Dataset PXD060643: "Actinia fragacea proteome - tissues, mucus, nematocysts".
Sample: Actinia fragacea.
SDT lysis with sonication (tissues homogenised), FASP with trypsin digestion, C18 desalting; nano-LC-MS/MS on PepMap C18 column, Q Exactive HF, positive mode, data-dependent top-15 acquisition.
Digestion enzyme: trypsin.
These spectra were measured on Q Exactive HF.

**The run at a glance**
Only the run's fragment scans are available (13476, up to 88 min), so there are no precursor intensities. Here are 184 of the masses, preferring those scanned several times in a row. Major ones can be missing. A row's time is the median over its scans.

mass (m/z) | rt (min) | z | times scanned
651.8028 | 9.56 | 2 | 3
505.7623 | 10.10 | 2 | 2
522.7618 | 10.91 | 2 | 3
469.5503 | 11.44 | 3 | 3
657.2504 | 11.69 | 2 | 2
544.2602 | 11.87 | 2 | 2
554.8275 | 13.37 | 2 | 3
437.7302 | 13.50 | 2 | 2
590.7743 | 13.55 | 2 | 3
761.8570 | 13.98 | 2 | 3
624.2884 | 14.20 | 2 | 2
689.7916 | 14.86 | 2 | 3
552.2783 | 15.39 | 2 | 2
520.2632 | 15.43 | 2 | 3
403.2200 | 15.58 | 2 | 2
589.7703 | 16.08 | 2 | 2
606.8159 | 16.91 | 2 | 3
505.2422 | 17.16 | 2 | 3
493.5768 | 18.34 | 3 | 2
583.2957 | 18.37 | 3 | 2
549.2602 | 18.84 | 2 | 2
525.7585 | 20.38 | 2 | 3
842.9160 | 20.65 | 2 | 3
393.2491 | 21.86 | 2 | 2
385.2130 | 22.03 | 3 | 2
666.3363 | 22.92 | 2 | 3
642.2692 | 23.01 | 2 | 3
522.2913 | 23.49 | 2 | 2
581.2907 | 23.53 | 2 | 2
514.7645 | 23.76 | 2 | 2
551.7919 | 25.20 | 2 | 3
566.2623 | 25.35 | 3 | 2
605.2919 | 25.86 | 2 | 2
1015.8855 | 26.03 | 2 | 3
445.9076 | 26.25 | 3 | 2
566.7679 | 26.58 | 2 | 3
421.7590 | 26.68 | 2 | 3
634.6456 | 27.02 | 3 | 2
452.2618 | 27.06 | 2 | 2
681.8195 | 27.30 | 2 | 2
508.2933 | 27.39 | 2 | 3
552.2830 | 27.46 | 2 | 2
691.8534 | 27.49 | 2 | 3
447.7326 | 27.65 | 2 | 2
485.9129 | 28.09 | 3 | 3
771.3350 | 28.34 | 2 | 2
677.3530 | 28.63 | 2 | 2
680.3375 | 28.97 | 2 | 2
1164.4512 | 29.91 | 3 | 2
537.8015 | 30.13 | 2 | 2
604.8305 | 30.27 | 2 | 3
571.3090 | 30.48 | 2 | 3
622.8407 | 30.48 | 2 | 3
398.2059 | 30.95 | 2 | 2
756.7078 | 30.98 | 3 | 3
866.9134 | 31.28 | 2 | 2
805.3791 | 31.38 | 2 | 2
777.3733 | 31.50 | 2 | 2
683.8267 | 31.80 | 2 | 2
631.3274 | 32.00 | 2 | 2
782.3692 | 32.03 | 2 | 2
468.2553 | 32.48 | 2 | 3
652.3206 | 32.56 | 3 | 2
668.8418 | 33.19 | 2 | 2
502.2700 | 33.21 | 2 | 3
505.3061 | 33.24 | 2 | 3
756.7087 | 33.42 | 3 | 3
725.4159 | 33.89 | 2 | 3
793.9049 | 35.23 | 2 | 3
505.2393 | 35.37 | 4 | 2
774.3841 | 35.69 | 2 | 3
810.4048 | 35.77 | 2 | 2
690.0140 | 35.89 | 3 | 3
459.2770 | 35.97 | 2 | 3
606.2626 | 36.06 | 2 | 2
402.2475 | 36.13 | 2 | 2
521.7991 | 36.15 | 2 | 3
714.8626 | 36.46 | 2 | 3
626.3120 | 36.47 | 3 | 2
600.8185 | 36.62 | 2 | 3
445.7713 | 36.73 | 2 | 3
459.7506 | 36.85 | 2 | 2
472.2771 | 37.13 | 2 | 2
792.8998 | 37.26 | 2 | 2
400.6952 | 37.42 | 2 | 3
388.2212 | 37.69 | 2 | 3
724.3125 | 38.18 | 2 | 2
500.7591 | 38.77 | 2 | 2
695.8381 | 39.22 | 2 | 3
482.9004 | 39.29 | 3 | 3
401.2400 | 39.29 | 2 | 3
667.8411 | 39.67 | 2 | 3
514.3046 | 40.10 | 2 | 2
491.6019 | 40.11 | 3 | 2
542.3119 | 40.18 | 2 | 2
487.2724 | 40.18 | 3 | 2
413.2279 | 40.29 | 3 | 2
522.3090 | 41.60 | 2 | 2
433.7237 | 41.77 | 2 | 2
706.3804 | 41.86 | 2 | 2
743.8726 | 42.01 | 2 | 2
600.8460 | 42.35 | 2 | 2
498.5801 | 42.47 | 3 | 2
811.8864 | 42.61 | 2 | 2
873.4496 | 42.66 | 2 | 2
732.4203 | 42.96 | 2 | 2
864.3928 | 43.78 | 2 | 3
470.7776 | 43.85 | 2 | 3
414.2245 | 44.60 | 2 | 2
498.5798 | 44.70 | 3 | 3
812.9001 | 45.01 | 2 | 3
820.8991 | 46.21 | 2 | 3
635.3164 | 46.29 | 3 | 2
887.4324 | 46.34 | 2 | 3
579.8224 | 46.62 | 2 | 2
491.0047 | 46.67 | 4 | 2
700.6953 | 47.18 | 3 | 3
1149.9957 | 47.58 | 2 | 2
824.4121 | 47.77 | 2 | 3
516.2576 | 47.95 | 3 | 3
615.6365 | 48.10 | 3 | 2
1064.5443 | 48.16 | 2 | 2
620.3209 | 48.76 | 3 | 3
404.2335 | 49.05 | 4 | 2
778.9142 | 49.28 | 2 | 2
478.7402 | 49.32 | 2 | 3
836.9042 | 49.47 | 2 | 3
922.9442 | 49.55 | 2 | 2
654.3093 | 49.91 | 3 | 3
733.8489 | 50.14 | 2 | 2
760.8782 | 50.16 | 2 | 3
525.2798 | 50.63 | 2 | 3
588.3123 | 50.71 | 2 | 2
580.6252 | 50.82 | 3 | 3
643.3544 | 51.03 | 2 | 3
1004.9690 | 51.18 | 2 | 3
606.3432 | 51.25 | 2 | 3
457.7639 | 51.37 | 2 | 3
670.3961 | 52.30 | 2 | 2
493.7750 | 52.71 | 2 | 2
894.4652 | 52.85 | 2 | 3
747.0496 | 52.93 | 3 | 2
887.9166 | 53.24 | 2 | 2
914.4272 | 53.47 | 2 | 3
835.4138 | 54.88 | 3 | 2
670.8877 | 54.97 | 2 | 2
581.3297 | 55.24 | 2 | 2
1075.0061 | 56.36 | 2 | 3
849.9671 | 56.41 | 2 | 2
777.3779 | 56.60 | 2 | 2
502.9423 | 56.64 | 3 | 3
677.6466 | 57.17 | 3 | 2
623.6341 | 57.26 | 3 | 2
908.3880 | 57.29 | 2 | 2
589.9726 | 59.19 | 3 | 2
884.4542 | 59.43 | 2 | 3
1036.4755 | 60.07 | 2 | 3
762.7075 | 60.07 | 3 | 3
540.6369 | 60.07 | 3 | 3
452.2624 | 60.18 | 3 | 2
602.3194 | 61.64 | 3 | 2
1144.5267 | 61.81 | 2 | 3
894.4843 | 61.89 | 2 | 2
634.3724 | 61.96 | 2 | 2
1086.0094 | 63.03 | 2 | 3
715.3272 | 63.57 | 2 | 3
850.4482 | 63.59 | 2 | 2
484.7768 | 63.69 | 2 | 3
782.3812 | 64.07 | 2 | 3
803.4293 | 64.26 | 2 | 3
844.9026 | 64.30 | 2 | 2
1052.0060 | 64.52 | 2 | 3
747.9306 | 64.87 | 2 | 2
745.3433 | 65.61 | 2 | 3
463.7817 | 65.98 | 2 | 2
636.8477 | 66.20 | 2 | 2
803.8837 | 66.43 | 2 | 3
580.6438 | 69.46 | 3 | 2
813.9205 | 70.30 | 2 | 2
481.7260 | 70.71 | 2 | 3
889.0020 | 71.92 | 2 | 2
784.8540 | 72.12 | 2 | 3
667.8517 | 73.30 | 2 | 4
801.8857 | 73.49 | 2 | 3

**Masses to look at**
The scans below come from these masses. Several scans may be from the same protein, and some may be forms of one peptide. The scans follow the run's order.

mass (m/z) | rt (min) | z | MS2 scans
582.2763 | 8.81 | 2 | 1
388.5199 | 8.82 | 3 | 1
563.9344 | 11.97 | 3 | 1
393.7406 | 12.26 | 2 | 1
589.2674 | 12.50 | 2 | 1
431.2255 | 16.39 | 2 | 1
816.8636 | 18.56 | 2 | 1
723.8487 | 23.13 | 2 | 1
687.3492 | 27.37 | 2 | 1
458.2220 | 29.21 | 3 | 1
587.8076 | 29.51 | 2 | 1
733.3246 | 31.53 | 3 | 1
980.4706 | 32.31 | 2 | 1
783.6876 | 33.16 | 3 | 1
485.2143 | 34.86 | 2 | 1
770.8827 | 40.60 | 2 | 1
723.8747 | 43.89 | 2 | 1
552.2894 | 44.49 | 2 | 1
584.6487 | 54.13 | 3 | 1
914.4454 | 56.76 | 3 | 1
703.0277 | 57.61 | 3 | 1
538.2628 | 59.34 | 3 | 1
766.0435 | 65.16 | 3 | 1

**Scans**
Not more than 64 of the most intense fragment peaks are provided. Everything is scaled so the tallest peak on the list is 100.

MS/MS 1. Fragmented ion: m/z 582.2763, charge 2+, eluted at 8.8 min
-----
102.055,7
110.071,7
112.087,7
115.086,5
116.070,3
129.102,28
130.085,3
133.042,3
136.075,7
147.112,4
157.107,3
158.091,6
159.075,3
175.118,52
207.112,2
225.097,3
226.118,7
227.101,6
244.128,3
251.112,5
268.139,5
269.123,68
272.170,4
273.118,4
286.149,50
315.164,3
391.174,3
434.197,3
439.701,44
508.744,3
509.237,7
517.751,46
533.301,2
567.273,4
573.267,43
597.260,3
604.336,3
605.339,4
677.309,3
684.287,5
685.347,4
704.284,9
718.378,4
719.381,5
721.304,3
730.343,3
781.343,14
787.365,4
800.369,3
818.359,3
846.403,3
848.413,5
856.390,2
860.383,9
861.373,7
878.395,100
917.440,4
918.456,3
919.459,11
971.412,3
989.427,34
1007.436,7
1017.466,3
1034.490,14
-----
Leading candidate: ERPPSYGSDR
Certainty: almost certain, 99%
Protein: RNA-binding motif protein, X chromosome-like (LOC116299044, A0A6P8I4P2, Actinia tenebrosa)
Peak labels:
- a1, 102.055
- imm. R-NH3, 112.087
- imm. Y, 136.075
- y1-H2O, 157.107
- y1-NH3, 158.091
- y1, 175.118
- b2-H2O, 268.139
- b2-NH3, 269.123
- y2-NH3, 273.118
- b2, 286.149
- y7++, 391.174
- y4, 434.197
- y8++, 439.701
- y9-H2O++, 508.744
- y9-NH3++, 509.237
- y9++, 517.751
- prec-H2O++, 573.267
- y5, 597.260
- y6, 684.287
- b6, 730.343
- y7, 781.343
- b7, 787.365
- b8-H2O, 856.390
- y8-H2O, 860.383
- y8-NH3, 861.373
- y8, 878.395
- b9-H2O, 971.412
- b9, 989.427
- y9-NH3, 1017.466
- y9, 1034.490

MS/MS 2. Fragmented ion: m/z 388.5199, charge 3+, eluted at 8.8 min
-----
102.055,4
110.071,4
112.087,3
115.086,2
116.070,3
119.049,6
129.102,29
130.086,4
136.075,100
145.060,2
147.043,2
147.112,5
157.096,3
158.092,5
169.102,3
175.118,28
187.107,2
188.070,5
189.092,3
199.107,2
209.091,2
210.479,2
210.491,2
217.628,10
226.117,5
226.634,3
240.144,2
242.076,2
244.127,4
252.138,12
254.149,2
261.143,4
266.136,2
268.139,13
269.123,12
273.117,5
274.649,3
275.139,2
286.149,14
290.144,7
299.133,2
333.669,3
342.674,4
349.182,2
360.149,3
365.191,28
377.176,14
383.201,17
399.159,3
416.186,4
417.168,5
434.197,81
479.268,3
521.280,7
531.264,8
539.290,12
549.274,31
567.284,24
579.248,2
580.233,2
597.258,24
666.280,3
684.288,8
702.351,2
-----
The same neutral mass as scan 1, at another charge and at about the same time. Shared peaks include scan 1's b2, y1, y4, y5 and y6.
Leading candidate: ERPPSYGSDR
Certainty: almost certain, 99%
Protein: RNA-binding motif protein, X chromosome-like (LOC116299044, A0A6P8I4P2, Actinia tenebrosa)
Peak labels:
- a1, 102.055
- imm. R-NH3, 112.087
- imm. Y, 136.075
- int(GS), 145.060
- y1-NH3, 158.092
- y1, 175.118
- y3++, 189.092
- y4-NH3++, 209.091
- b2-H2O, 268.139
- b2-NH3, 269.123
- y2-NH3, 273.117
- b5-H2O++, 275.139
- b2, 286.149
- y2, 290.144
- y5++, 299.133
- y3-NH3, 360.149
- b3-H2O, 365.191
- y3, 377.176
- b3, 383.201
- y4-H2O, 416.186
- y4-NH3, 417.168
- y4, 434.197
- a5, 539.290
- b5-H2O, 549.274
- b5, 567.284
- y5-H2O, 579.248
- y5-NH3, 580.233
- y5, 597.258
- y6-H2O, 666.280
- y6, 684.288

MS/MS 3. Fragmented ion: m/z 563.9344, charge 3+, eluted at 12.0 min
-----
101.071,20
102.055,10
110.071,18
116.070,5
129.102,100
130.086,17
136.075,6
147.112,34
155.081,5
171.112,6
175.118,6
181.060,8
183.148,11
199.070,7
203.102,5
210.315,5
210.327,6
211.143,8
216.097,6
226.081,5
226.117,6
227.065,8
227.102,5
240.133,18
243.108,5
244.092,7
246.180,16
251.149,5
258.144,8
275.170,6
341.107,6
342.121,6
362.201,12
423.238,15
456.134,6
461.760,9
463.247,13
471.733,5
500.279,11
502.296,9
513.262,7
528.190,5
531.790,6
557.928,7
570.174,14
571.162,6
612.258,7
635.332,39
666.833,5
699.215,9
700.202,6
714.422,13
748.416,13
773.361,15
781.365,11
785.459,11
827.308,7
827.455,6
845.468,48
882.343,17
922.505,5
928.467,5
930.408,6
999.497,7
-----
Leading candidate: QDNDDEKPLATTSQK
Certainty: almost certain, 99%
Protein: Pericentriolar material 1 protein-like isoform X1 (LOC116292407, A0A6P8HI87, Actinia tenebrosa)
Peak labels:
- a1, 101.071
- imm. E, 102.055
- y1-H2O, 129.102
- y1-NH3, 130.086
- y1, 147.112
- int(PL-CO), 183.148
- int(TT), 203.102
- int(PL), 211.143
- a2, 216.097
- b2-H2O, 226.081
- b2-NH3, 227.065
- b2, 244.092
- y2-NH3, 258.144
- y2, 275.170
- b3-NH3, 341.107
- y3, 362.201
- y8++, 423.238
- b4-NH3, 456.134
- y4, 463.247
- prec-H2O+++, 557.928
- b5-H2O, 570.174
- b5-NH3, 571.162
- y6, 635.332
- y12++, 666.833
- b6-H2O, 699.215
- b6-NH3, 700.202
- y7, 748.416
- y14++, 781.365
- b7-H2O, 827.308
- y8-H2O, 827.455
- y8, 845.468

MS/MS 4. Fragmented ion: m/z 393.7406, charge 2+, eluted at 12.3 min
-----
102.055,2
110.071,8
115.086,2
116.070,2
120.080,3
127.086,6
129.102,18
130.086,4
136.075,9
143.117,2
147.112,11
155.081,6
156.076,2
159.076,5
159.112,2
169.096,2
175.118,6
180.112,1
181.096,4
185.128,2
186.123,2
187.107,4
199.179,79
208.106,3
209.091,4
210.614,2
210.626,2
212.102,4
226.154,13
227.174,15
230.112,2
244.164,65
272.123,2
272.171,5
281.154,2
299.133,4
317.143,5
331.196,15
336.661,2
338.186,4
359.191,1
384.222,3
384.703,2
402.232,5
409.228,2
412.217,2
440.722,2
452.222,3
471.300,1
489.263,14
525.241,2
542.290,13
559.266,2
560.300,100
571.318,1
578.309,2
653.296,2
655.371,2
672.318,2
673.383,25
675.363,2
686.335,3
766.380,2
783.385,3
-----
Leading candidate: IIASASPK
Certainty: almost certain, 99%
Protein: Angiotensin-converting enzyme (LOC116302489, A0A6P8IMP8, Actinia tenebrosa)
Peak labels:
- y1-H2O, 129.102
- y1-NH3, 130.086
- y1, 147.112
- int(AS), 159.076
- int(IA), 185.128
- a2, 199.179
- int(ASA-H2O), 212.102
- y2-H2O, 226.154
- b2, 227.174
- int(ASA), 230.112
- y2, 244.164
- int(ASAS), 317.143
- y3, 331.196
- y4-H2O, 384.222
- y4, 402.232
- y5, 489.263
- y6-H2O, 542.290
- y6, 560.300
- y7-H2O, 655.371
- y7, 673.383

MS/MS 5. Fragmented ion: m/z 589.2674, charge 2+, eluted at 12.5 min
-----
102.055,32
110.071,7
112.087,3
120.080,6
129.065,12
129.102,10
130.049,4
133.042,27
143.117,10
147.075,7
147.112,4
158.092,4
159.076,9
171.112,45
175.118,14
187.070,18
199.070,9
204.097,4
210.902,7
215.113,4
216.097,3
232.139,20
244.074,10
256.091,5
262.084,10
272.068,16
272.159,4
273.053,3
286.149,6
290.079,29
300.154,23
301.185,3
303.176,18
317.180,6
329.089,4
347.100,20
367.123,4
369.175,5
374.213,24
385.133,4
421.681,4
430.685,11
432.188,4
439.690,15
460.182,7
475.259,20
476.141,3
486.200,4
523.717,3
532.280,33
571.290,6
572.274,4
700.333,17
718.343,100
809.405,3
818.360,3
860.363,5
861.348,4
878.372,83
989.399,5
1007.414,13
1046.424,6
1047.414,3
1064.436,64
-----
Leading candidate: LGEC[+57.0215]EGGTAAGR
Certainty: almost certain, 99%
Protein: Pericentriolar material 1 protein-like isoform X1 (LOC116292407, A0A6P8HI87, Actinia tenebrosa)
Peak labels:
- imm. E, 102.055
- imm. R-NH3, 112.087
- int(AG), 129.065
- imm. C(cam), 133.042
- a2, 143.117
- y1-NH3, 158.092
- int(GT), 159.076
- b2, 171.112
- y1, 175.118
- int(GE), 187.070
- y2-NH3, 215.113
- int(GGT), 216.097
- y2, 232.139
- int(EC[+57.0215]-CO), 262.084
- int(EC[+57.0215]-H2O), 272.068
- a3, 272.159
- y3-NH3, 286.149
- int(EC[+57.0215]), 290.079
- b3, 300.154
- y3, 303.176
- int(GEC[+57.0215]-H2O), 329.089
- int(GEC[+57.0215]), 347.100
- y4, 374.213
- y9-H2O++, 430.685
- a4, 432.188
- y9++, 439.690
- b4, 460.182
- y5, 475.259
- int(GEC[+57.0215]E), 476.141
- y11-H2O++, 523.717
- y6, 532.280
- y7-H2O, 571.290
- y7-NH3, 572.274
- y8-H2O, 700.333
- y8, 718.343
- y9-H2O, 860.363
- y9-NH3, 861.348
- y9, 878.372
- y10-H2O, 989.399
- y10, 1007.414
- y11-H2O, 1046.424
- y11-NH3, 1047.414
- y11, 1064.436

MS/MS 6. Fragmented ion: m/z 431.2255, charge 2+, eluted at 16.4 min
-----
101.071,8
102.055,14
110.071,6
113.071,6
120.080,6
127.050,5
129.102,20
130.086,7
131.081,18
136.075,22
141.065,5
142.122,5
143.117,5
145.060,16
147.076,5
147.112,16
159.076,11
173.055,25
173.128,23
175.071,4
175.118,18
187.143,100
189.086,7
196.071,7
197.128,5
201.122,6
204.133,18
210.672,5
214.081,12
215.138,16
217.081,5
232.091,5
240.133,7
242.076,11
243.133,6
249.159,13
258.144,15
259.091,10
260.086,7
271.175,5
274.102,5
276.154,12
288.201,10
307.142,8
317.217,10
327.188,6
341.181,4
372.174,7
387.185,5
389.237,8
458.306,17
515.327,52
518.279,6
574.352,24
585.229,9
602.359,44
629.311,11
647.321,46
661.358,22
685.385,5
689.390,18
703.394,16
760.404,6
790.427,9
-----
Leading candidate: DGSSGGIIR
Certainty: almost certain, 99%
Protein: Proteasome subunit beta (LOC116299225, A0A6P8I584, Actinia tenebrosa)
Peak labels:
- a2, 145.060
- b2, 173.055
- y1, 175.118
- a3, 232.091
- b3-H2O, 242.076
- b3, 260.086
- y2-NH3, 271.175
- y2, 288.201
- y4, 458.306
- y5, 515.327
- y6, 602.359
- y7, 689.390

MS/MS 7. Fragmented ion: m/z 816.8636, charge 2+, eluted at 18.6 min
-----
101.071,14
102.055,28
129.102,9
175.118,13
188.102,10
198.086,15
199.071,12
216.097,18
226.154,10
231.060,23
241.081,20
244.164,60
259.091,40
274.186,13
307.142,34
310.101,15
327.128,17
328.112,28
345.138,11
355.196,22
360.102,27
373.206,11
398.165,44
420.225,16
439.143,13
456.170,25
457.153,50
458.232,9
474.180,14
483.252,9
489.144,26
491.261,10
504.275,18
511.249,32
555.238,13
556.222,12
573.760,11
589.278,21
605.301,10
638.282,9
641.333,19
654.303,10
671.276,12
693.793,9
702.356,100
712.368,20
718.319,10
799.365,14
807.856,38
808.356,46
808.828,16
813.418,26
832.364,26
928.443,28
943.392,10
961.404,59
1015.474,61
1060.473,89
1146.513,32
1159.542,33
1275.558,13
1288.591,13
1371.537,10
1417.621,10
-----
Leading candidate: QSEEVVENESEEPK
Certainty: almost certain, 99%
Protein: Nucleolar protein 56 (LOC116298072, A0A6P8IAM0, Actinia tenebrosa)
Peak labels:
- a1, 101.071
- imm. E, 102.055
- y1-H2O, 129.102
- a2, 188.102
- b2-H2O, 198.086
- b2-NH3, 199.071
- b2, 216.097
- y2-H2O, 226.154
- int(EE-H2O), 241.081
- y2, 244.164
- int(EE), 259.091
- b3-H2O, 327.128
- b3-NH3, 328.112
- b3, 345.138
- y3-H2O, 355.196
- y3, 373.206
- b4-H2O, 456.170
- b4-NH3, 457.153
- b4, 474.180
- b5-H2O, 555.238
- b5-NH3, 556.222
- y5, 589.278
- b6-H2O, 654.303
- y6, 718.319
- prec-H2O++, 807.856
- prec-H2O++ 13C, 808.356
- y7, 832.364
- y8-H2O, 943.392
- y8, 961.404
- y9, 1060.473
- y10, 1159.542
- y11, 1288.591
- b12-H2O, 1371.537
- y12, 1417.621

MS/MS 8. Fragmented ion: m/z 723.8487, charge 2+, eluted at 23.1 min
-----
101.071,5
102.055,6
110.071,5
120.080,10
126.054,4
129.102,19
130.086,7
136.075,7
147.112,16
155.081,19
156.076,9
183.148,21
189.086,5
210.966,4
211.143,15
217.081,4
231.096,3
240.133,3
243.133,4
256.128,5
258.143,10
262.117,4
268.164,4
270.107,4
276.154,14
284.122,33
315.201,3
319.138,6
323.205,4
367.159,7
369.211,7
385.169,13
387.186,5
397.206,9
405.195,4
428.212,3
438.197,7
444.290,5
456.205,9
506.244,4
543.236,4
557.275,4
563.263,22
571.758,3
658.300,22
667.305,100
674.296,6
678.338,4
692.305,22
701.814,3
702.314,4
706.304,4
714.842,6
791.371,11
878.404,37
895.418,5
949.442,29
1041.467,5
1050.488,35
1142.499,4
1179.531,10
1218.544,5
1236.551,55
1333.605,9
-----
Leading candidate: LPGETASVEGTEEK
Certainty: almost certain, 99%
Protein: Ubiquitin carboxyl-terminal hydrolase (LOC116289644, A0A6P8HA51, Actinia tenebrosa)
Peak labels:
- imm. E, 102.055
- y1-H2O, 129.102
- y1-NH3, 130.086
- y1, 147.112
- int(PG), 155.081
- a2, 183.148
- b2, 211.143
- int(ET), 231.096
- y2-H2O, 258.143
- b3, 268.164
- y2, 276.154
- int(PGE), 284.122
- a4, 369.211
- int(PGET), 385.169
- y3-H2O, 387.186
- b4, 397.206
- y3, 405.195
- int(PGETA), 456.205
- y4, 506.244
- int(PGETAS), 543.236
- y5, 563.263
- y13-H2O++, 658.300
- y13++, 667.305
- y6-H2O, 674.296
- y6, 692.305
- prec-H2O++, 714.842
- y7, 791.371
- y8, 878.404
- y9, 949.442
- y10, 1050.488
- y11, 1179.531
- y12-H2O, 1218.544
- y12, 1236.551
- y13, 1333.605

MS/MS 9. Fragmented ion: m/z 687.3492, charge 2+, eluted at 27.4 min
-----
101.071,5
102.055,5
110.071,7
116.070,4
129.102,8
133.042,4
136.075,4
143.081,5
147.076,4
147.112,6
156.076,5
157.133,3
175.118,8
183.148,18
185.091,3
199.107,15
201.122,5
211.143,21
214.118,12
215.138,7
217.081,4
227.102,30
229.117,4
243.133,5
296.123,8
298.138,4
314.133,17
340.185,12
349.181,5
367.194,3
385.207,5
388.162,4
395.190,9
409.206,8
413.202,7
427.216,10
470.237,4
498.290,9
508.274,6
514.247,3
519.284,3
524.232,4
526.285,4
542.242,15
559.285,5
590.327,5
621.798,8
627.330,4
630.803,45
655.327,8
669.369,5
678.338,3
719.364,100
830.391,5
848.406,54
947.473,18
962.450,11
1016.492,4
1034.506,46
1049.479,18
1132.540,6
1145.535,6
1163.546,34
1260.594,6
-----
Leading candidate: LPESVEPSSVSSR
Certainty: almost certain, 99%
Protein: Heat shock protein beta-6-like (LOC116303826, A0A6P8IQR8, Actinia tenebrosa)
Peak labels:
- imm. E, 102.055
- y1, 175.118
- a2, 183.148
- int(PS), 185.091
- int(PE-CO), 199.107
- int(VE-CO), 201.122
- b2, 211.143
- int(ES), 217.081
- int(PE), 227.102
- int(VE), 229.117
- int(PES-H2O), 296.123
- int(PES), 314.133
- b3, 340.185
- y3, 349.181
- b4-H2O, 409.206
- int(PESV), 413.202
- b4, 427.216
- a5, 498.290
- b5-H2O, 508.274
- b5, 526.285
- int(PESVE), 542.242
- y12-H2O++, 621.798
- a6, 627.330
- y12++, 630.803
- b6, 655.327
- prec-H2O++, 678.338
- y7, 719.364
- y8-H2O, 830.391
- y8, 848.406
- y9, 947.473
- y10-H2O, 1016.492
- y10, 1034.506
- y11-H2O, 1145.535
- y11, 1163.546
- y12, 1260.594

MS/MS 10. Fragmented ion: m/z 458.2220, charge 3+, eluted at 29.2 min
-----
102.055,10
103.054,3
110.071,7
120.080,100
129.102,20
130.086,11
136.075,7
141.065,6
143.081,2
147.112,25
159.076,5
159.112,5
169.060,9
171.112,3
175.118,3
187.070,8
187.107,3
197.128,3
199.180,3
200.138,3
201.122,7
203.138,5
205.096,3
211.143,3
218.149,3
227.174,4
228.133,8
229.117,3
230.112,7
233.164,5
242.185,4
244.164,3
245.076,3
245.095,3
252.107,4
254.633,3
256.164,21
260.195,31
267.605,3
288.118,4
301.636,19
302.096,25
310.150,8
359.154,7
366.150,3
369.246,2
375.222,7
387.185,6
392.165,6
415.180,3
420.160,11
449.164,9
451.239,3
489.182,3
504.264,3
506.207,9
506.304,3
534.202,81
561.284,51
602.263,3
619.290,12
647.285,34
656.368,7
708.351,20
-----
Leading candidate: EGGGHNIFGEDIK
Certainty: almost certain, 99%
Protein: Glutathione synthetase (LOC116300109, A0A6P8IDZ1, Actinia tenebrosa)
Peak labels:
- a1, 102.055
- imm. H, 110.071
- imm. F, 120.080
- y1-H2O, 129.102
- y1-NH3, 130.086
- y1, 147.112
- a2, 159.076
- b2-H2O, 169.060
- b2, 187.070
- int(NI-CO), 200.138
- int(DI-CO), 201.122
- int(FG), 205.096
- int(NI), 228.133
- int(DI), 229.117
- y2-H2O, 242.185
- int(ED), 245.076
- int(HN), 252.107
- y2, 260.195
- b6-H2O++, 267.605
- int(GED), 302.096
- int(GGHN), 366.150
- y3, 375.222
- int(GEDI), 415.180
- b5-H2O, 420.160
- int(FGED), 449.164
- y4, 504.264
- b6-H2O, 534.202
- y5, 561.284
- b7-H2O, 647.285
- y6, 708.351

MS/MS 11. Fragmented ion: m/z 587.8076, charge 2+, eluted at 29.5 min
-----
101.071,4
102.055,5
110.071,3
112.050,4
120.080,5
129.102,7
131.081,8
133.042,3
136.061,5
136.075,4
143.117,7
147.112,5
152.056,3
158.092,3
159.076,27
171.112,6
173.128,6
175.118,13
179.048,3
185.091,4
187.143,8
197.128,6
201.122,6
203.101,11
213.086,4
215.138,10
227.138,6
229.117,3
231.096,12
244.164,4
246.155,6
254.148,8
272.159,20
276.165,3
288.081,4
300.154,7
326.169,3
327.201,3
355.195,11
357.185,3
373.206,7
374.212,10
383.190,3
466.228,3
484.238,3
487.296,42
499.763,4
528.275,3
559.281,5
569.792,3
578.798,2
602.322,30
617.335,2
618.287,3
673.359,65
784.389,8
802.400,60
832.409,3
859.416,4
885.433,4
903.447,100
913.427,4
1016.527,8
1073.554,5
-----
Leading candidate: TGLTEADLQAR
Certainty: almost certain, 99%
Protein: Pericentriolar material 1 protein-like isoform X1 (LOC116292407, A0A6P8HI87, Actinia tenebrosa)
Peak labels:
- imm. Q, 101.071
- imm. E, 102.055
- a2, 131.081
- int(GL-CO), 143.117
- y1-NH3, 158.092
- b2, 159.076
- int(GL), 171.112
- y1, 175.118
- int(LT-CO), 187.143
- int(LT-H2O), 197.128
- int(DL-CO), 201.122
- int(TE-CO), 203.101
- int(TE-H2O), 213.086
- int(LT), 215.138
- int(DL), 229.117
- int(TE), 231.096
- a3, 244.164
- y2, 246.155
- b3-H2O, 254.148
- b3, 272.159
- int(ADL), 300.154
- b4-H2O, 355.195
- y3-NH3, 357.185
- b4, 373.206
- y3, 374.212
- b5-H2O, 484.238
- y4, 487.296
- y9-H2O++, 499.763
- y10-H2O++, 528.275
- prec-H2O++, 578.798
- y5, 602.322
- y6, 673.359
- y7-H2O, 784.389
- y7, 802.400
- y8-H2O, 885.433
- y8, 903.447
- y9, 1016.527
- y10, 1073.554

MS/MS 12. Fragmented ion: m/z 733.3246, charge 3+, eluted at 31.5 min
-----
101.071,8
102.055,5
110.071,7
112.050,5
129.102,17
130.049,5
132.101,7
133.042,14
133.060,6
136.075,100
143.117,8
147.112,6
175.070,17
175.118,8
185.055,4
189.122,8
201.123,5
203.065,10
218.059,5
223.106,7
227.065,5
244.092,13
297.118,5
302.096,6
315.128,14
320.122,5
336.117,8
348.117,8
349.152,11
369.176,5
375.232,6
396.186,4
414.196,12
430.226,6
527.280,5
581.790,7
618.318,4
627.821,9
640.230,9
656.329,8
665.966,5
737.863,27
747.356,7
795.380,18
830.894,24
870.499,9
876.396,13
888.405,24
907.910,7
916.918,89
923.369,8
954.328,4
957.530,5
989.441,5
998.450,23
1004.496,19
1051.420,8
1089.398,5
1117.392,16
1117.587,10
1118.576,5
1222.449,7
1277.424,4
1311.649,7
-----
Leading candidate: DSYGDADYGHLKEENESLR
Certainty: almost certain, 99%
Protein: Zinc finger CCCH domain-containing protein 10-like (LOC116289440, A0A6P8HAU5, Actinia tenebrosa)
Peak labels:
- imm. E, 102.055
- imm. H, 110.071
- imm. Y, 136.075
- a2, 175.070
- y1, 175.118
- b2-H2O, 185.055
- int(SL), 201.123
- b2, 203.065
- int(EN), 244.092
- int(DAD), 302.096
- int(YGD), 336.117
- b3-H2O, 348.117
- y3, 375.232
- y5, 618.318
- y10++, 627.821
- y11++, 656.329
- y17+++, 665.966
- y12++, 737.863
- y6, 747.356
- y13++, 795.380
- y14++, 830.894
- y7, 876.396
- y15++, 888.405
- y16-H2O++, 907.910
- y16++, 916.918
- y17-H2O++, 989.441
- y17++, 998.450
- y8, 1004.496
- y9, 1117.587
- y11, 1311.649

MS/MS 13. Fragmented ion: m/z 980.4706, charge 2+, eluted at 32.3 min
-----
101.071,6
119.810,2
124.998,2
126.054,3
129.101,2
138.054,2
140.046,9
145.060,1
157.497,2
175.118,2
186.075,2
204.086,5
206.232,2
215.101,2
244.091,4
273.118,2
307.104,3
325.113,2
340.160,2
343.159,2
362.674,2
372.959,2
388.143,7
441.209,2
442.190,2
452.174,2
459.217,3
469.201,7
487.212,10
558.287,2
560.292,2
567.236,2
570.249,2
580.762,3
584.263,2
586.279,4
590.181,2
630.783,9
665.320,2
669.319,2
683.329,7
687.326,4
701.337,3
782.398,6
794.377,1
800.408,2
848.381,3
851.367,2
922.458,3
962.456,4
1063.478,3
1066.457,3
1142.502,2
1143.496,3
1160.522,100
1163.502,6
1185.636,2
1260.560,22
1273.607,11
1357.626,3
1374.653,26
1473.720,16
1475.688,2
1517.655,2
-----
Leading candidate: GSQDVVTLPSQSSAANNER
Certainty: almost certain, 99%
Protein: Pericentriolar material 1 protein-like isoform X1 (LOC116292407, A0A6P8HI87, Actinia tenebrosa)
Peak labels:
- imm. Q, 101.071
- b2, 145.060
- y1, 175.118
- int(DV), 215.101
- int(QD), 244.091
- b3, 273.118
- int(QDV), 343.159
- b4, 388.143
- a5, 459.217
- b5-H2O, 469.201
- b5, 487.212
- a6, 558.287
- y11++, 580.762
- b6, 586.279
- b7-H2O, 669.319
- b7, 687.326
- b8-H2O, 782.398
- b8, 800.408
- y8, 848.381
- y10, 1063.478
- y11-H2O, 1142.502
- y11-NH3, 1143.496
- y11, 1160.522
- y12, 1273.607
- y13-NH3, 1357.626
- y13, 1374.653
- y14, 1473.720

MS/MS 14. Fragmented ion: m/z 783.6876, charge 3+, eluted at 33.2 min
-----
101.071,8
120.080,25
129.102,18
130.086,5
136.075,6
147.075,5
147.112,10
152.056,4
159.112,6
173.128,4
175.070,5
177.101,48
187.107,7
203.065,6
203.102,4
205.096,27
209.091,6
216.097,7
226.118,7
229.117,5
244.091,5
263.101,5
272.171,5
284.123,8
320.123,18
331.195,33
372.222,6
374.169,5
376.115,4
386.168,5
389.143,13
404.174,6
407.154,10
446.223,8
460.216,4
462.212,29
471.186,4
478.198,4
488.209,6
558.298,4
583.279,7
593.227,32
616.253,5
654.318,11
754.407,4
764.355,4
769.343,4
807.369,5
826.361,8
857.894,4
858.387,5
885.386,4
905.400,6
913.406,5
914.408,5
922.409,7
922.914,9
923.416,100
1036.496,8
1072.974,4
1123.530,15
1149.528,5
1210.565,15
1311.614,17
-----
Leading candidate: GFDSVETSSQTSSLPGDAHDPSK
Certainty: almost certain, 99%
Protein: Pericentriolar material 1 protein-like isoform X1 (LOC116292407, A0A6P8HI87, Actinia tenebrosa)
Peak labels:
- imm. Q, 101.071
- imm. F, 120.080
- y1-H2O, 129.102
- y1-NH3, 130.086
- int(SS-CO), 147.075
- y1, 147.112
- int(SV-CO), 159.112
- int(SS), 175.070
- a2, 177.101
- int(SV), 187.107
- int(DS), 203.065
- b2, 205.096
- int(SQ), 216.097
- int(VE), 229.117
- int(GDA), 244.091
- int(FD), 263.101
- b3, 320.123
- y3, 331.195
- b4-H2O, 389.143
- int(TSSQ), 404.174
- b4, 407.154
- y4, 446.223
- y9++, 462.212
- b5-H2O, 488.209
- y5, 583.279
- int(PGDAHD), 593.227
- y6, 654.318
- y7, 769.343
- y16++, 807.369
- y8, 826.361
- y17++, 857.894
- y9-H2O, 905.400
- y18-H2O++, 913.406
- y18++, 922.409
- y18++ 13C, 922.914
- y9, 923.416
- y10, 1036.496
- y21++, 1072.974
- y11, 1123.530
- y12, 1210.565
- y13, 1311.614

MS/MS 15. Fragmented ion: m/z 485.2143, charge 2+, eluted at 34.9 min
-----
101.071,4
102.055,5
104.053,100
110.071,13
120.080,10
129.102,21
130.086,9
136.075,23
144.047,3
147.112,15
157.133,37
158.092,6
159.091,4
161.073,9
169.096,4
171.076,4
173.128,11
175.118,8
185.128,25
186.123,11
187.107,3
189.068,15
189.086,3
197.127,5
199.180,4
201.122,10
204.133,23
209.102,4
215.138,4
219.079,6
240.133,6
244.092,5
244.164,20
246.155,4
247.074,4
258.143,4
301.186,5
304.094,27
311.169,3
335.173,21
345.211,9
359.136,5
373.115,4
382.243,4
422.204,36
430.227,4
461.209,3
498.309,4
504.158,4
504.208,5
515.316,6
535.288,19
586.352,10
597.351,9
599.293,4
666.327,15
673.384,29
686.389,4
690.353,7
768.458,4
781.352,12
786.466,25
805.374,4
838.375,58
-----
Leading candidate: MGDMLSMGK
Certainty: almost certain, 99%
Protein: Angiotensin-converting enzyme (LOC116302489, A0A6P8IMP8, Actinia tenebrosa)
Peak labels:
- imm. M, 104.053
- y1-H2O, 129.102
- y1-NH3, 130.086
- y1, 147.112
- a2, 161.073
- int(LS-CO), 173.128
- y2-H2O, 186.123
- y2-NH3, 187.107
- b2, 189.068
- int(LS), 201.122
- y2, 204.133
- int(SM), 219.079
- int(DM), 247.074
- b3, 304.094
- y3, 335.173
- y4, 422.204
- y5, 535.288
- y6, 666.327
- y7, 781.352
- y8, 838.375

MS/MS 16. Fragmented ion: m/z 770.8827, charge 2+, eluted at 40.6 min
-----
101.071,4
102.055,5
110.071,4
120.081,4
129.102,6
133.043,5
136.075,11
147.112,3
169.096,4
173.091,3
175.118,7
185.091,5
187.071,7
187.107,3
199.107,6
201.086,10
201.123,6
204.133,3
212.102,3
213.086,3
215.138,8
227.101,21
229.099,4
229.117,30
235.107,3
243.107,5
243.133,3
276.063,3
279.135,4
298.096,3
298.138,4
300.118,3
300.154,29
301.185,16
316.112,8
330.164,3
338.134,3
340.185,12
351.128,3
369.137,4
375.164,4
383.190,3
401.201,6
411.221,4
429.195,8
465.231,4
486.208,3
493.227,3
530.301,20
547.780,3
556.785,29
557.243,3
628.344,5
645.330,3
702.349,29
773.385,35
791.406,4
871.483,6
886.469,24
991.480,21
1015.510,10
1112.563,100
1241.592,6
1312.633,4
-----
Leading candidate: IDAEPELAGDGNALR
Certainty: almost certain, 99%
Protein: Pericentriolar material 1 protein-like isoform X1 (LOC116292407, A0A6P8HI87, Actinia tenebrosa)
Peak labels:
- imm. E, 102.055
- int(AE-CO), 173.091
- y1, 175.118
- int(DA), 187.071
- int(EP-CO), 199.107
- int(AE), 201.086
- a2, 201.123
- int(EL-CO), 215.138
- int(EP), 227.101
- b2, 229.117
- int(GNA), 243.107
- int(EL), 243.133
- int(AEP), 298.138
- b3, 300.154
- int(DAE), 316.112
- int(PEL), 340.185
- a4, 401.201
- int(PELA), 411.221
- b4, 429.195
- y5, 530.301
- y11-H2O++, 547.780
- y11++, 556.785
- y6, 645.330
- y7, 702.349
- y8, 773.385
- y9, 886.469
- y10, 1015.510
- y11, 1112.563
- y13, 1312.633

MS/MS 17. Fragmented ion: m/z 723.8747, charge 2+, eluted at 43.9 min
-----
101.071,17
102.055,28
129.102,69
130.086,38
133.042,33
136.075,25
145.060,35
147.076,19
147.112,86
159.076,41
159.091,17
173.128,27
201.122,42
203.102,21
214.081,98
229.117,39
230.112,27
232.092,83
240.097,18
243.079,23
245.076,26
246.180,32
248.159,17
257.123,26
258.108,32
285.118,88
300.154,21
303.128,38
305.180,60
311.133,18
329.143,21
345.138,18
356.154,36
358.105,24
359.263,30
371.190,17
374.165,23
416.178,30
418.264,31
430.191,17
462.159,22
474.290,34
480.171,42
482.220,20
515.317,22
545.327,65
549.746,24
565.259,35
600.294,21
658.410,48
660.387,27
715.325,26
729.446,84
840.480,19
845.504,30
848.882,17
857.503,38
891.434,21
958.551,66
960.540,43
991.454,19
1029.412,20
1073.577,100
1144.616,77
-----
Leading candidate: SGSAADTQAIADIVK
Certainty: almost certain, 99%
Protein: Proteasome subunit beta (LOC116299225, A0A6P8I584, Actinia tenebrosa)
Peak labels:
- imm. Q, 101.071
- y1-H2O, 129.102
- y1-NH3, 130.086
- b2, 145.060
- y1, 147.112
- int(SA), 159.076
- int(DI-CO), 201.122
- b3-H2O, 214.081
- int(DI), 229.117
- int(TQ), 230.112
- b3, 232.092
- y2, 246.180
- int(AAD), 258.108
- b4-H2O, 285.118
- int(IAD), 300.154
- b4, 303.128
- int(DTQ), 345.138
- b5-H2O, 356.154
- y3, 359.263
- int(AIAD), 371.190
- b5, 374.165
- int(ADTQ), 416.178
- y4, 474.290
- y5, 545.327
- y6, 658.410
- y7, 729.446
- y8-NH3, 840.480
- y8, 857.503
- y9, 958.551
- y10, 1073.577
- y11, 1144.616

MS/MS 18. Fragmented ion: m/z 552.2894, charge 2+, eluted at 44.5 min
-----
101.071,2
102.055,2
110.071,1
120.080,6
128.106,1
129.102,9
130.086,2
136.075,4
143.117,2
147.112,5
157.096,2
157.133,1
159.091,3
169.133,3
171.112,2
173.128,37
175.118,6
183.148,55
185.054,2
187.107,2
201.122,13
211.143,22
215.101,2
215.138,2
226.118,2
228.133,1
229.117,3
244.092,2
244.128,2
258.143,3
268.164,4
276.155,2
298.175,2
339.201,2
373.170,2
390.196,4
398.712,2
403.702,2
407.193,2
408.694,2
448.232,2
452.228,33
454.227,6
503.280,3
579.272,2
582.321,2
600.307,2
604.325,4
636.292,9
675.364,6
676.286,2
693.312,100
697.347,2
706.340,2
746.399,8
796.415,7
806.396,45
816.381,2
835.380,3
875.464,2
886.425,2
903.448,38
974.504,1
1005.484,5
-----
Leading candidate: SIPLGGMC[+57.0215]IR
Certainty: almost certain, 99%
Protein: Proteasome subunit beta (LOC116299225, A0A6P8I584, Actinia tenebrosa)
Peak labels:
- int(LG-CO), 143.117
- int(LG), 171.112
- a2, 173.128
- y1, 175.118
- int(IP-CO), 183.148
- b2, 201.122
- int(IP), 211.143
- int(LGG), 228.133
- int(PLG), 268.164
- b3, 298.175
- y7++, 403.702
- y3, 448.232
- y8++, 452.228
- y4, 579.272
- y5, 636.292
- y6-NH3, 676.286
- y6, 693.312
- y7, 806.396
- y8-NH3, 886.425
- y8, 903.448

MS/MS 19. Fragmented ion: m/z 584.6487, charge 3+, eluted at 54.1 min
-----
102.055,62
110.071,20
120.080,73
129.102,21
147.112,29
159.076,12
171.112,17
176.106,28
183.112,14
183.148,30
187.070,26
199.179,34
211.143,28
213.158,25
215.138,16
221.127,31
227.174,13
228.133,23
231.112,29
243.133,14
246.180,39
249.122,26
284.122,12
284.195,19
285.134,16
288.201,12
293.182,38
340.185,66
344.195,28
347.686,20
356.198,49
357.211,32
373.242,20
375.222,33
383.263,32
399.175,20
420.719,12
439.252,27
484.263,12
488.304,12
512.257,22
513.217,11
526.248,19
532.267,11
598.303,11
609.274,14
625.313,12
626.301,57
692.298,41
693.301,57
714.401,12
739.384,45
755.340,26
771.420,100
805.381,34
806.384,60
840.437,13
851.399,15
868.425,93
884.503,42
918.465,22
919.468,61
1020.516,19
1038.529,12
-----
Leading candidate: LNFHNIEIGEPIEVK
Certainty: almost certain, 99%
Protein: Proteasome subunit beta (LOC116299225, A0A6P8I584, Actinia tenebrosa)
Peak labels:
- imm. E, 102.055
- imm. H, 110.071
- imm. F, 120.080
- y1-H2O, 129.102
- y1, 147.112
- b2, 228.133
- y2, 246.180
- int(GEP), 284.122
- y5++, 293.182
- int(EPI), 340.185
- y3-H2O, 357.211
- y3, 375.222
- int(NFH), 399.175
- int(PIEV), 439.252
- a4, 484.263
- y4, 488.304
- b4, 512.257
- int(NFHN), 513.217
- a5, 598.303
- b5-NH3, 609.274
- b5, 626.301
- y6, 714.401
- b6, 739.384
- y7, 771.420
- a7, 840.437
- b7-NH3, 851.399
- b7, 868.425
- y8, 884.503
- b9-H2O, 1020.516
- b9, 1038.529

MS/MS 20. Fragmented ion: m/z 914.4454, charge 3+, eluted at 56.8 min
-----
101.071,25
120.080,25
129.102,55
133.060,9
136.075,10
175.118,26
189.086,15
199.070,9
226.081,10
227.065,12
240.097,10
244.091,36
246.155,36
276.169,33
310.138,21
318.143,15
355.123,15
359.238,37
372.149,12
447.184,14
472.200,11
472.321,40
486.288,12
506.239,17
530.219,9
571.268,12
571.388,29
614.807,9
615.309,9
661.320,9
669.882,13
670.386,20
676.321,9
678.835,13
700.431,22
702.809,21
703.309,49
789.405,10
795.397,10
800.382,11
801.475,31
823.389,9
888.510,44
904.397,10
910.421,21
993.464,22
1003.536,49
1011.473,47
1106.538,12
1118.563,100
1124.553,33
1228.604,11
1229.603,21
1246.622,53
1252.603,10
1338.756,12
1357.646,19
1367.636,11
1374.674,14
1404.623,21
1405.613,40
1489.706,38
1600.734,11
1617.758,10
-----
Leading candidate: STFKPSFDTIQDQQDDSTEVLLAR
Certainty: almost certain, 99%
Protein: Radial spoke head protein 4 homolog A-like (LOC116302714, A0A6P8IN16, Actinia tenebrosa)
Peak labels:
- imm. Q, 101.071
- imm. F, 120.080
- y1, 175.118
- b2, 189.086
- int(QD), 244.091
- y2, 246.155
- int(FK), 276.169
- b3-H2O, 318.143
- y3, 359.238
- int(QDQ), 372.149
- int(PSFD), 447.184
- y4, 472.321
- b9++, 506.239
- y5, 571.388
- y11-H2O++, 614.807
- y11-H2O++ 13C, 615.309
- int(PSFDTI), 661.320
- y12-H2O++, 678.835
- y6, 700.431
- b7, 795.397
- y14-H2O++, 800.382
- y7, 801.475
- y8, 888.510
- b8, 910.421
- b9-H2O, 993.464
- y9, 1003.536
- b9, 1011.473
- b10-H2O, 1106.538
- y10, 1118.563
- b10, 1124.553
- y11-H2O, 1228.604
- y11-NH3, 1229.603
- y11, 1246.622
- b11, 1252.603
- y12-NH3, 1357.646
- b12, 1367.636
- y12, 1374.674
- y13, 1489.706
- y14-NH3, 1600.734
- y14, 1617.758

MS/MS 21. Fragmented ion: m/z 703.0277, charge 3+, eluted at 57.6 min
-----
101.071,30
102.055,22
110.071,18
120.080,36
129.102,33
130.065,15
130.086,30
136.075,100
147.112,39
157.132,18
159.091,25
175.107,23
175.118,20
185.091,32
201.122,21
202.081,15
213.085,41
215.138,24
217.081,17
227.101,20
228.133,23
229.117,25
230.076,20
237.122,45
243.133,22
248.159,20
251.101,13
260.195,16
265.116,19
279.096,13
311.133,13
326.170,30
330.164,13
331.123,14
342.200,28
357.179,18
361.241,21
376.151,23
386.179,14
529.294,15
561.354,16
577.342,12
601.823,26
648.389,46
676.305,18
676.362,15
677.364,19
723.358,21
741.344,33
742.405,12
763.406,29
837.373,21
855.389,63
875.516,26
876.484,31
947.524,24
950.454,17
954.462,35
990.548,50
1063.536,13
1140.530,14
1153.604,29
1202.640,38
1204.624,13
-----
Leading candidate: TSTHSNLNVYDNLSSILTK
Certainty: almost certain, 99%
Protein: Radial spoke head protein 4 homolog A-like (LOC116302714, A0A6P8IN16, Actinia tenebrosa)
Peak labels:
- imm. H, 110.071
- y1-H2O, 129.102
- y1-NH3, 130.086
- imm. Y, 136.075
- y1, 147.112
- y2, 248.159
- y3, 361.241
- y5, 561.354
- y6, 648.389
- b7, 741.344
- b8-H2O, 837.373
- b8, 855.389
- y8, 875.516
- b9, 954.462
- y9, 990.548
- y10, 1153.604

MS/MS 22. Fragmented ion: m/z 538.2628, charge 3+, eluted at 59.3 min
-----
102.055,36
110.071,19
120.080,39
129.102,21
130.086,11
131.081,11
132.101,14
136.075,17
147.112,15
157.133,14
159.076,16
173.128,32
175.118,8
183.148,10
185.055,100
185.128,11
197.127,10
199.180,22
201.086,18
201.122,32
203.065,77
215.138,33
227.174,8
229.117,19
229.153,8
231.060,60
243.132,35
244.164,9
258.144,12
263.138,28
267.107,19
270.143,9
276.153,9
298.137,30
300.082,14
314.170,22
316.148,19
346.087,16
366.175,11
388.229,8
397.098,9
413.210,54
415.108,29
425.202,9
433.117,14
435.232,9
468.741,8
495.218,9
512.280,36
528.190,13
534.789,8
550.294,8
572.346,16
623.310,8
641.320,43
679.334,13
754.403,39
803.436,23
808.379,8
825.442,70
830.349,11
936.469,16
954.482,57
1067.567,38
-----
Leading candidate: DDDSILEALEVHEK
Certainty: almost certain, 99%
Protein: Pericentriolar material 1 protein-like isoform X1 (LOC116292407, A0A6P8HI87, Actinia tenebrosa)
Peak labels:
- imm. E, 102.055
- imm. H, 110.071
- y1-H2O, 129.102
- y1-NH3, 130.086
- y1, 147.112
- int(AL-CO), 157.133
- int(SI-CO), 173.128
- int(AL), 185.128
- int(IL-CO), 199.180
- int(EA), 201.086
- int(SI), 201.122
- a2, 203.065
- int(LE-CO), 215.138
- int(IL), 227.174
- int(EV), 229.117
- b2, 231.060
- int(LE), 243.132
- y2-H2O, 258.144
- int(HE), 267.107
- y2, 276.153
- int(DSI-H2O), 298.137
- int(LEA), 314.170
- int(DSI), 316.148
- b3, 346.087
- int(EVH), 366.175
- y3, 413.210
- b4-H2O, 415.108
- b4, 433.117
- y8-H2O++, 468.741
- int(EVHE), 495.218
- y4, 512.280
- b5-H2O, 528.190
- y5-H2O, 623.310
- y5, 641.320
- y6, 754.403
- y7, 825.442
- y8-H2O, 936.469
- y8, 954.482
- y9, 1067.567

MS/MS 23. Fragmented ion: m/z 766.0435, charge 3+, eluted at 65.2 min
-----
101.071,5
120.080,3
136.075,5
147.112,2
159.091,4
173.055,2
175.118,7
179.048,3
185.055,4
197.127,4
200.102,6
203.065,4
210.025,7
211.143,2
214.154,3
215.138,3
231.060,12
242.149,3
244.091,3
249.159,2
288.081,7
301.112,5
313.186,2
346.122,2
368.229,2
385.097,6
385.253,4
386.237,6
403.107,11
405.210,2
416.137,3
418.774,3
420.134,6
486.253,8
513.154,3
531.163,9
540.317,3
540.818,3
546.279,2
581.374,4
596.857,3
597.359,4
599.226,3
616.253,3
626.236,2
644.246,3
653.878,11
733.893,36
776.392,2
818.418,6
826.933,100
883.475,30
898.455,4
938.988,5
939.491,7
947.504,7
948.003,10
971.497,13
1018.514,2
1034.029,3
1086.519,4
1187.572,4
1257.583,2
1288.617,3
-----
Leading candidate: DDGDQIWC[+57.0215]NLNEVRPVPLR
Certainty: almost certain, 99%
Protein: Uncharacterized protein LOC116303199 (LOC116303199, A0A6P8IQL5, Actinia tenebrosa)
Peak labels:
- imm. Q, 101.071
- imm. W, 159.091
- int(DG), 173.055
- y1, 175.118
- int(PV), 197.127
- a2, 203.065
- int(PL), 211.143
- int(QI-CO), 214.154
- b2, 231.060
- int(QI), 242.149
- int(DQ), 244.091
- b3, 288.081
- int(GDQ), 301.112
- y3-NH3, 368.229
- b4-H2O, 385.097
- y3, 385.253
- b4, 403.107
- int(DGDQ), 416.137
- y7++, 418.774
- b5-H2O, 513.154
- b5, 531.163
- y9++, 540.317
- y9++ 13C, 540.818
- y5, 581.374
- y10++, 596.857
- y10++ 13C, 597.359
- a6, 616.253
- b6-H2O, 626.236
- b6, 644.246
- y11++, 653.878
- y12++, 733.893
- y13-NH3++, 818.418
- y13++, 826.933
- y14++, 883.475
- y15-NH3++, 938.988
- y15-NH3++ 13C, 939.491
- y15++, 947.504
- y15++ 13C, 948.003

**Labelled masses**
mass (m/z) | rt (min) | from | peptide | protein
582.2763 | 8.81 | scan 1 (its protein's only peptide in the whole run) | ERPPSYGSDR | RNA-binding motif protein, X chromosome-like (A0A6P8I4P2) (rests on one peptide)
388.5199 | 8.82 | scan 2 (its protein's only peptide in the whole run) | ERPPSYGSDR | RNA-binding motif protein, X chromosome-like (A0A6P8I4P2) (rests on one peptide)
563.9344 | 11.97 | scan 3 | QDNDDEKPLATTSQK | Pericentriolar material 1 protein-like isoform X1 (A0A6P8HI87)
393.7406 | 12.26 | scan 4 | IIASASPK | Angiotensin-converting enzyme (A0A6P8IMP8)
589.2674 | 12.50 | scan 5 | LGEC[+57.0215]EGGTAAGR | Pericentriolar material 1 protein-like isoform X1 (A0A6P8HI87)
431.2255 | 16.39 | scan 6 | DGSSGGIIR | Proteasome subunit beta (A0A6P8I584)
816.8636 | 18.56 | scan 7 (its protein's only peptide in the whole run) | QSEEVVENESEEPK | Nucleolar protein 56 (A0A6P8IAM0) (rests on one peptide)
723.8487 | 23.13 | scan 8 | LPGETASVEGTEEK | Ubiquitin carboxyl-terminal hydrolase (A0A6P8HA51)
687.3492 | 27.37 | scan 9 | LPESVEPSSVSSR | Heat shock protein beta-6-like (A0A6P8IQR8)
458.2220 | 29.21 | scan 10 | EGGGHNIFGEDIK | Glutathione synthetase (A0A6P8IDZ1)
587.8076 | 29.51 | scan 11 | TGLTEADLQAR | Pericentriolar material 1 protein-like isoform X1 (A0A6P8HI87)
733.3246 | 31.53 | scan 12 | DSYGDADYGHLKEENESLR | Zinc finger CCCH domain-containing protein 10-like (A0A6P8HAU5)
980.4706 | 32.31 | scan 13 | GSQDVVTLPSQSSAANNER | Pericentriolar material 1 protein-like isoform X1 (A0A6P8HI87)
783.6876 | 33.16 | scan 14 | GFDSVETSSQTSSLPGDAHDPSK | Pericentriolar material 1 protein-like isoform X1 (A0A6P8HI87)
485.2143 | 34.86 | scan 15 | MGDMLSMGK | Angiotensin-converting enzyme (A0A6P8IMP8)
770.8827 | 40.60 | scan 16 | IDAEPELAGDGNALR | Pericentriolar material 1 protein-like isoform X1 (A0A6P8HI87)
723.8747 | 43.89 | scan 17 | SGSAADTQAIADIVK | Proteasome subunit beta (A0A6P8I584)
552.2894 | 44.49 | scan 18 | SIPLGGMC[+57.0215]IR | Proteasome subunit beta (A0A6P8I584)
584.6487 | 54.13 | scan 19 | LNFHNIEIGEPIEVK | Proteasome subunit beta (A0A6P8I584)
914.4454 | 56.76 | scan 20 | STFKPSFDTIQDQQDDSTEVLLAR | Radial spoke head protein 4 homolog A-like (A0A6P8IN16)
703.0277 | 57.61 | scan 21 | TSTHSNLNVYDNLSSILTK | Radial spoke head protein 4 homolog A-like (A0A6P8IN16)
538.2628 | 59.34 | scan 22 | DDDSILEALEVHEK | Pericentriolar material 1 protein-like isoform X1 (A0A6P8HI87)
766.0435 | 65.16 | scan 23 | DDGDQIWC[+57.0215]NLNEVRPVPLR | Uncharacterized protein LOC116303199 (A0A6P8IQL5)

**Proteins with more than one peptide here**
- Scans 3, 5, 11, 13, 14, 16 and 22: 7 peptides of Pericentriolar material 1 protein-like isoform X1 (LOC116292407, A0A6P8HI87, Actinia tenebrosa). These scans cover residues 161-179, 535-549, 551-564, 1553-1575, 2109-2120, 2199-2209 and 2227-2241 of its 2258 residues.
- Scans 4 and 15: 2 peptides of Angiotensin-converting enzyme (LOC116302489, A0A6P8IMP8, Actinia tenebrosa). These scans cover residues 131-138 and 570-578 of its 660 residues.
- Scans 6, 17, 18 and 19: 4 peptides of Proteasome subunit beta (LOC116299225, A0A6P8I584, Actinia tenebrosa). These scans cover residues 74-88, 91-105, 141-150 and 195-203 of its 228 residues.
- Scans 20 and 21: 2 peptides of Radial spoke head protein 4 homolog A-like (LOC116302714, A0A6P8IN16, Actinia tenebrosa). These scans cover residues 27-45 and 68-91 of its 536 residues.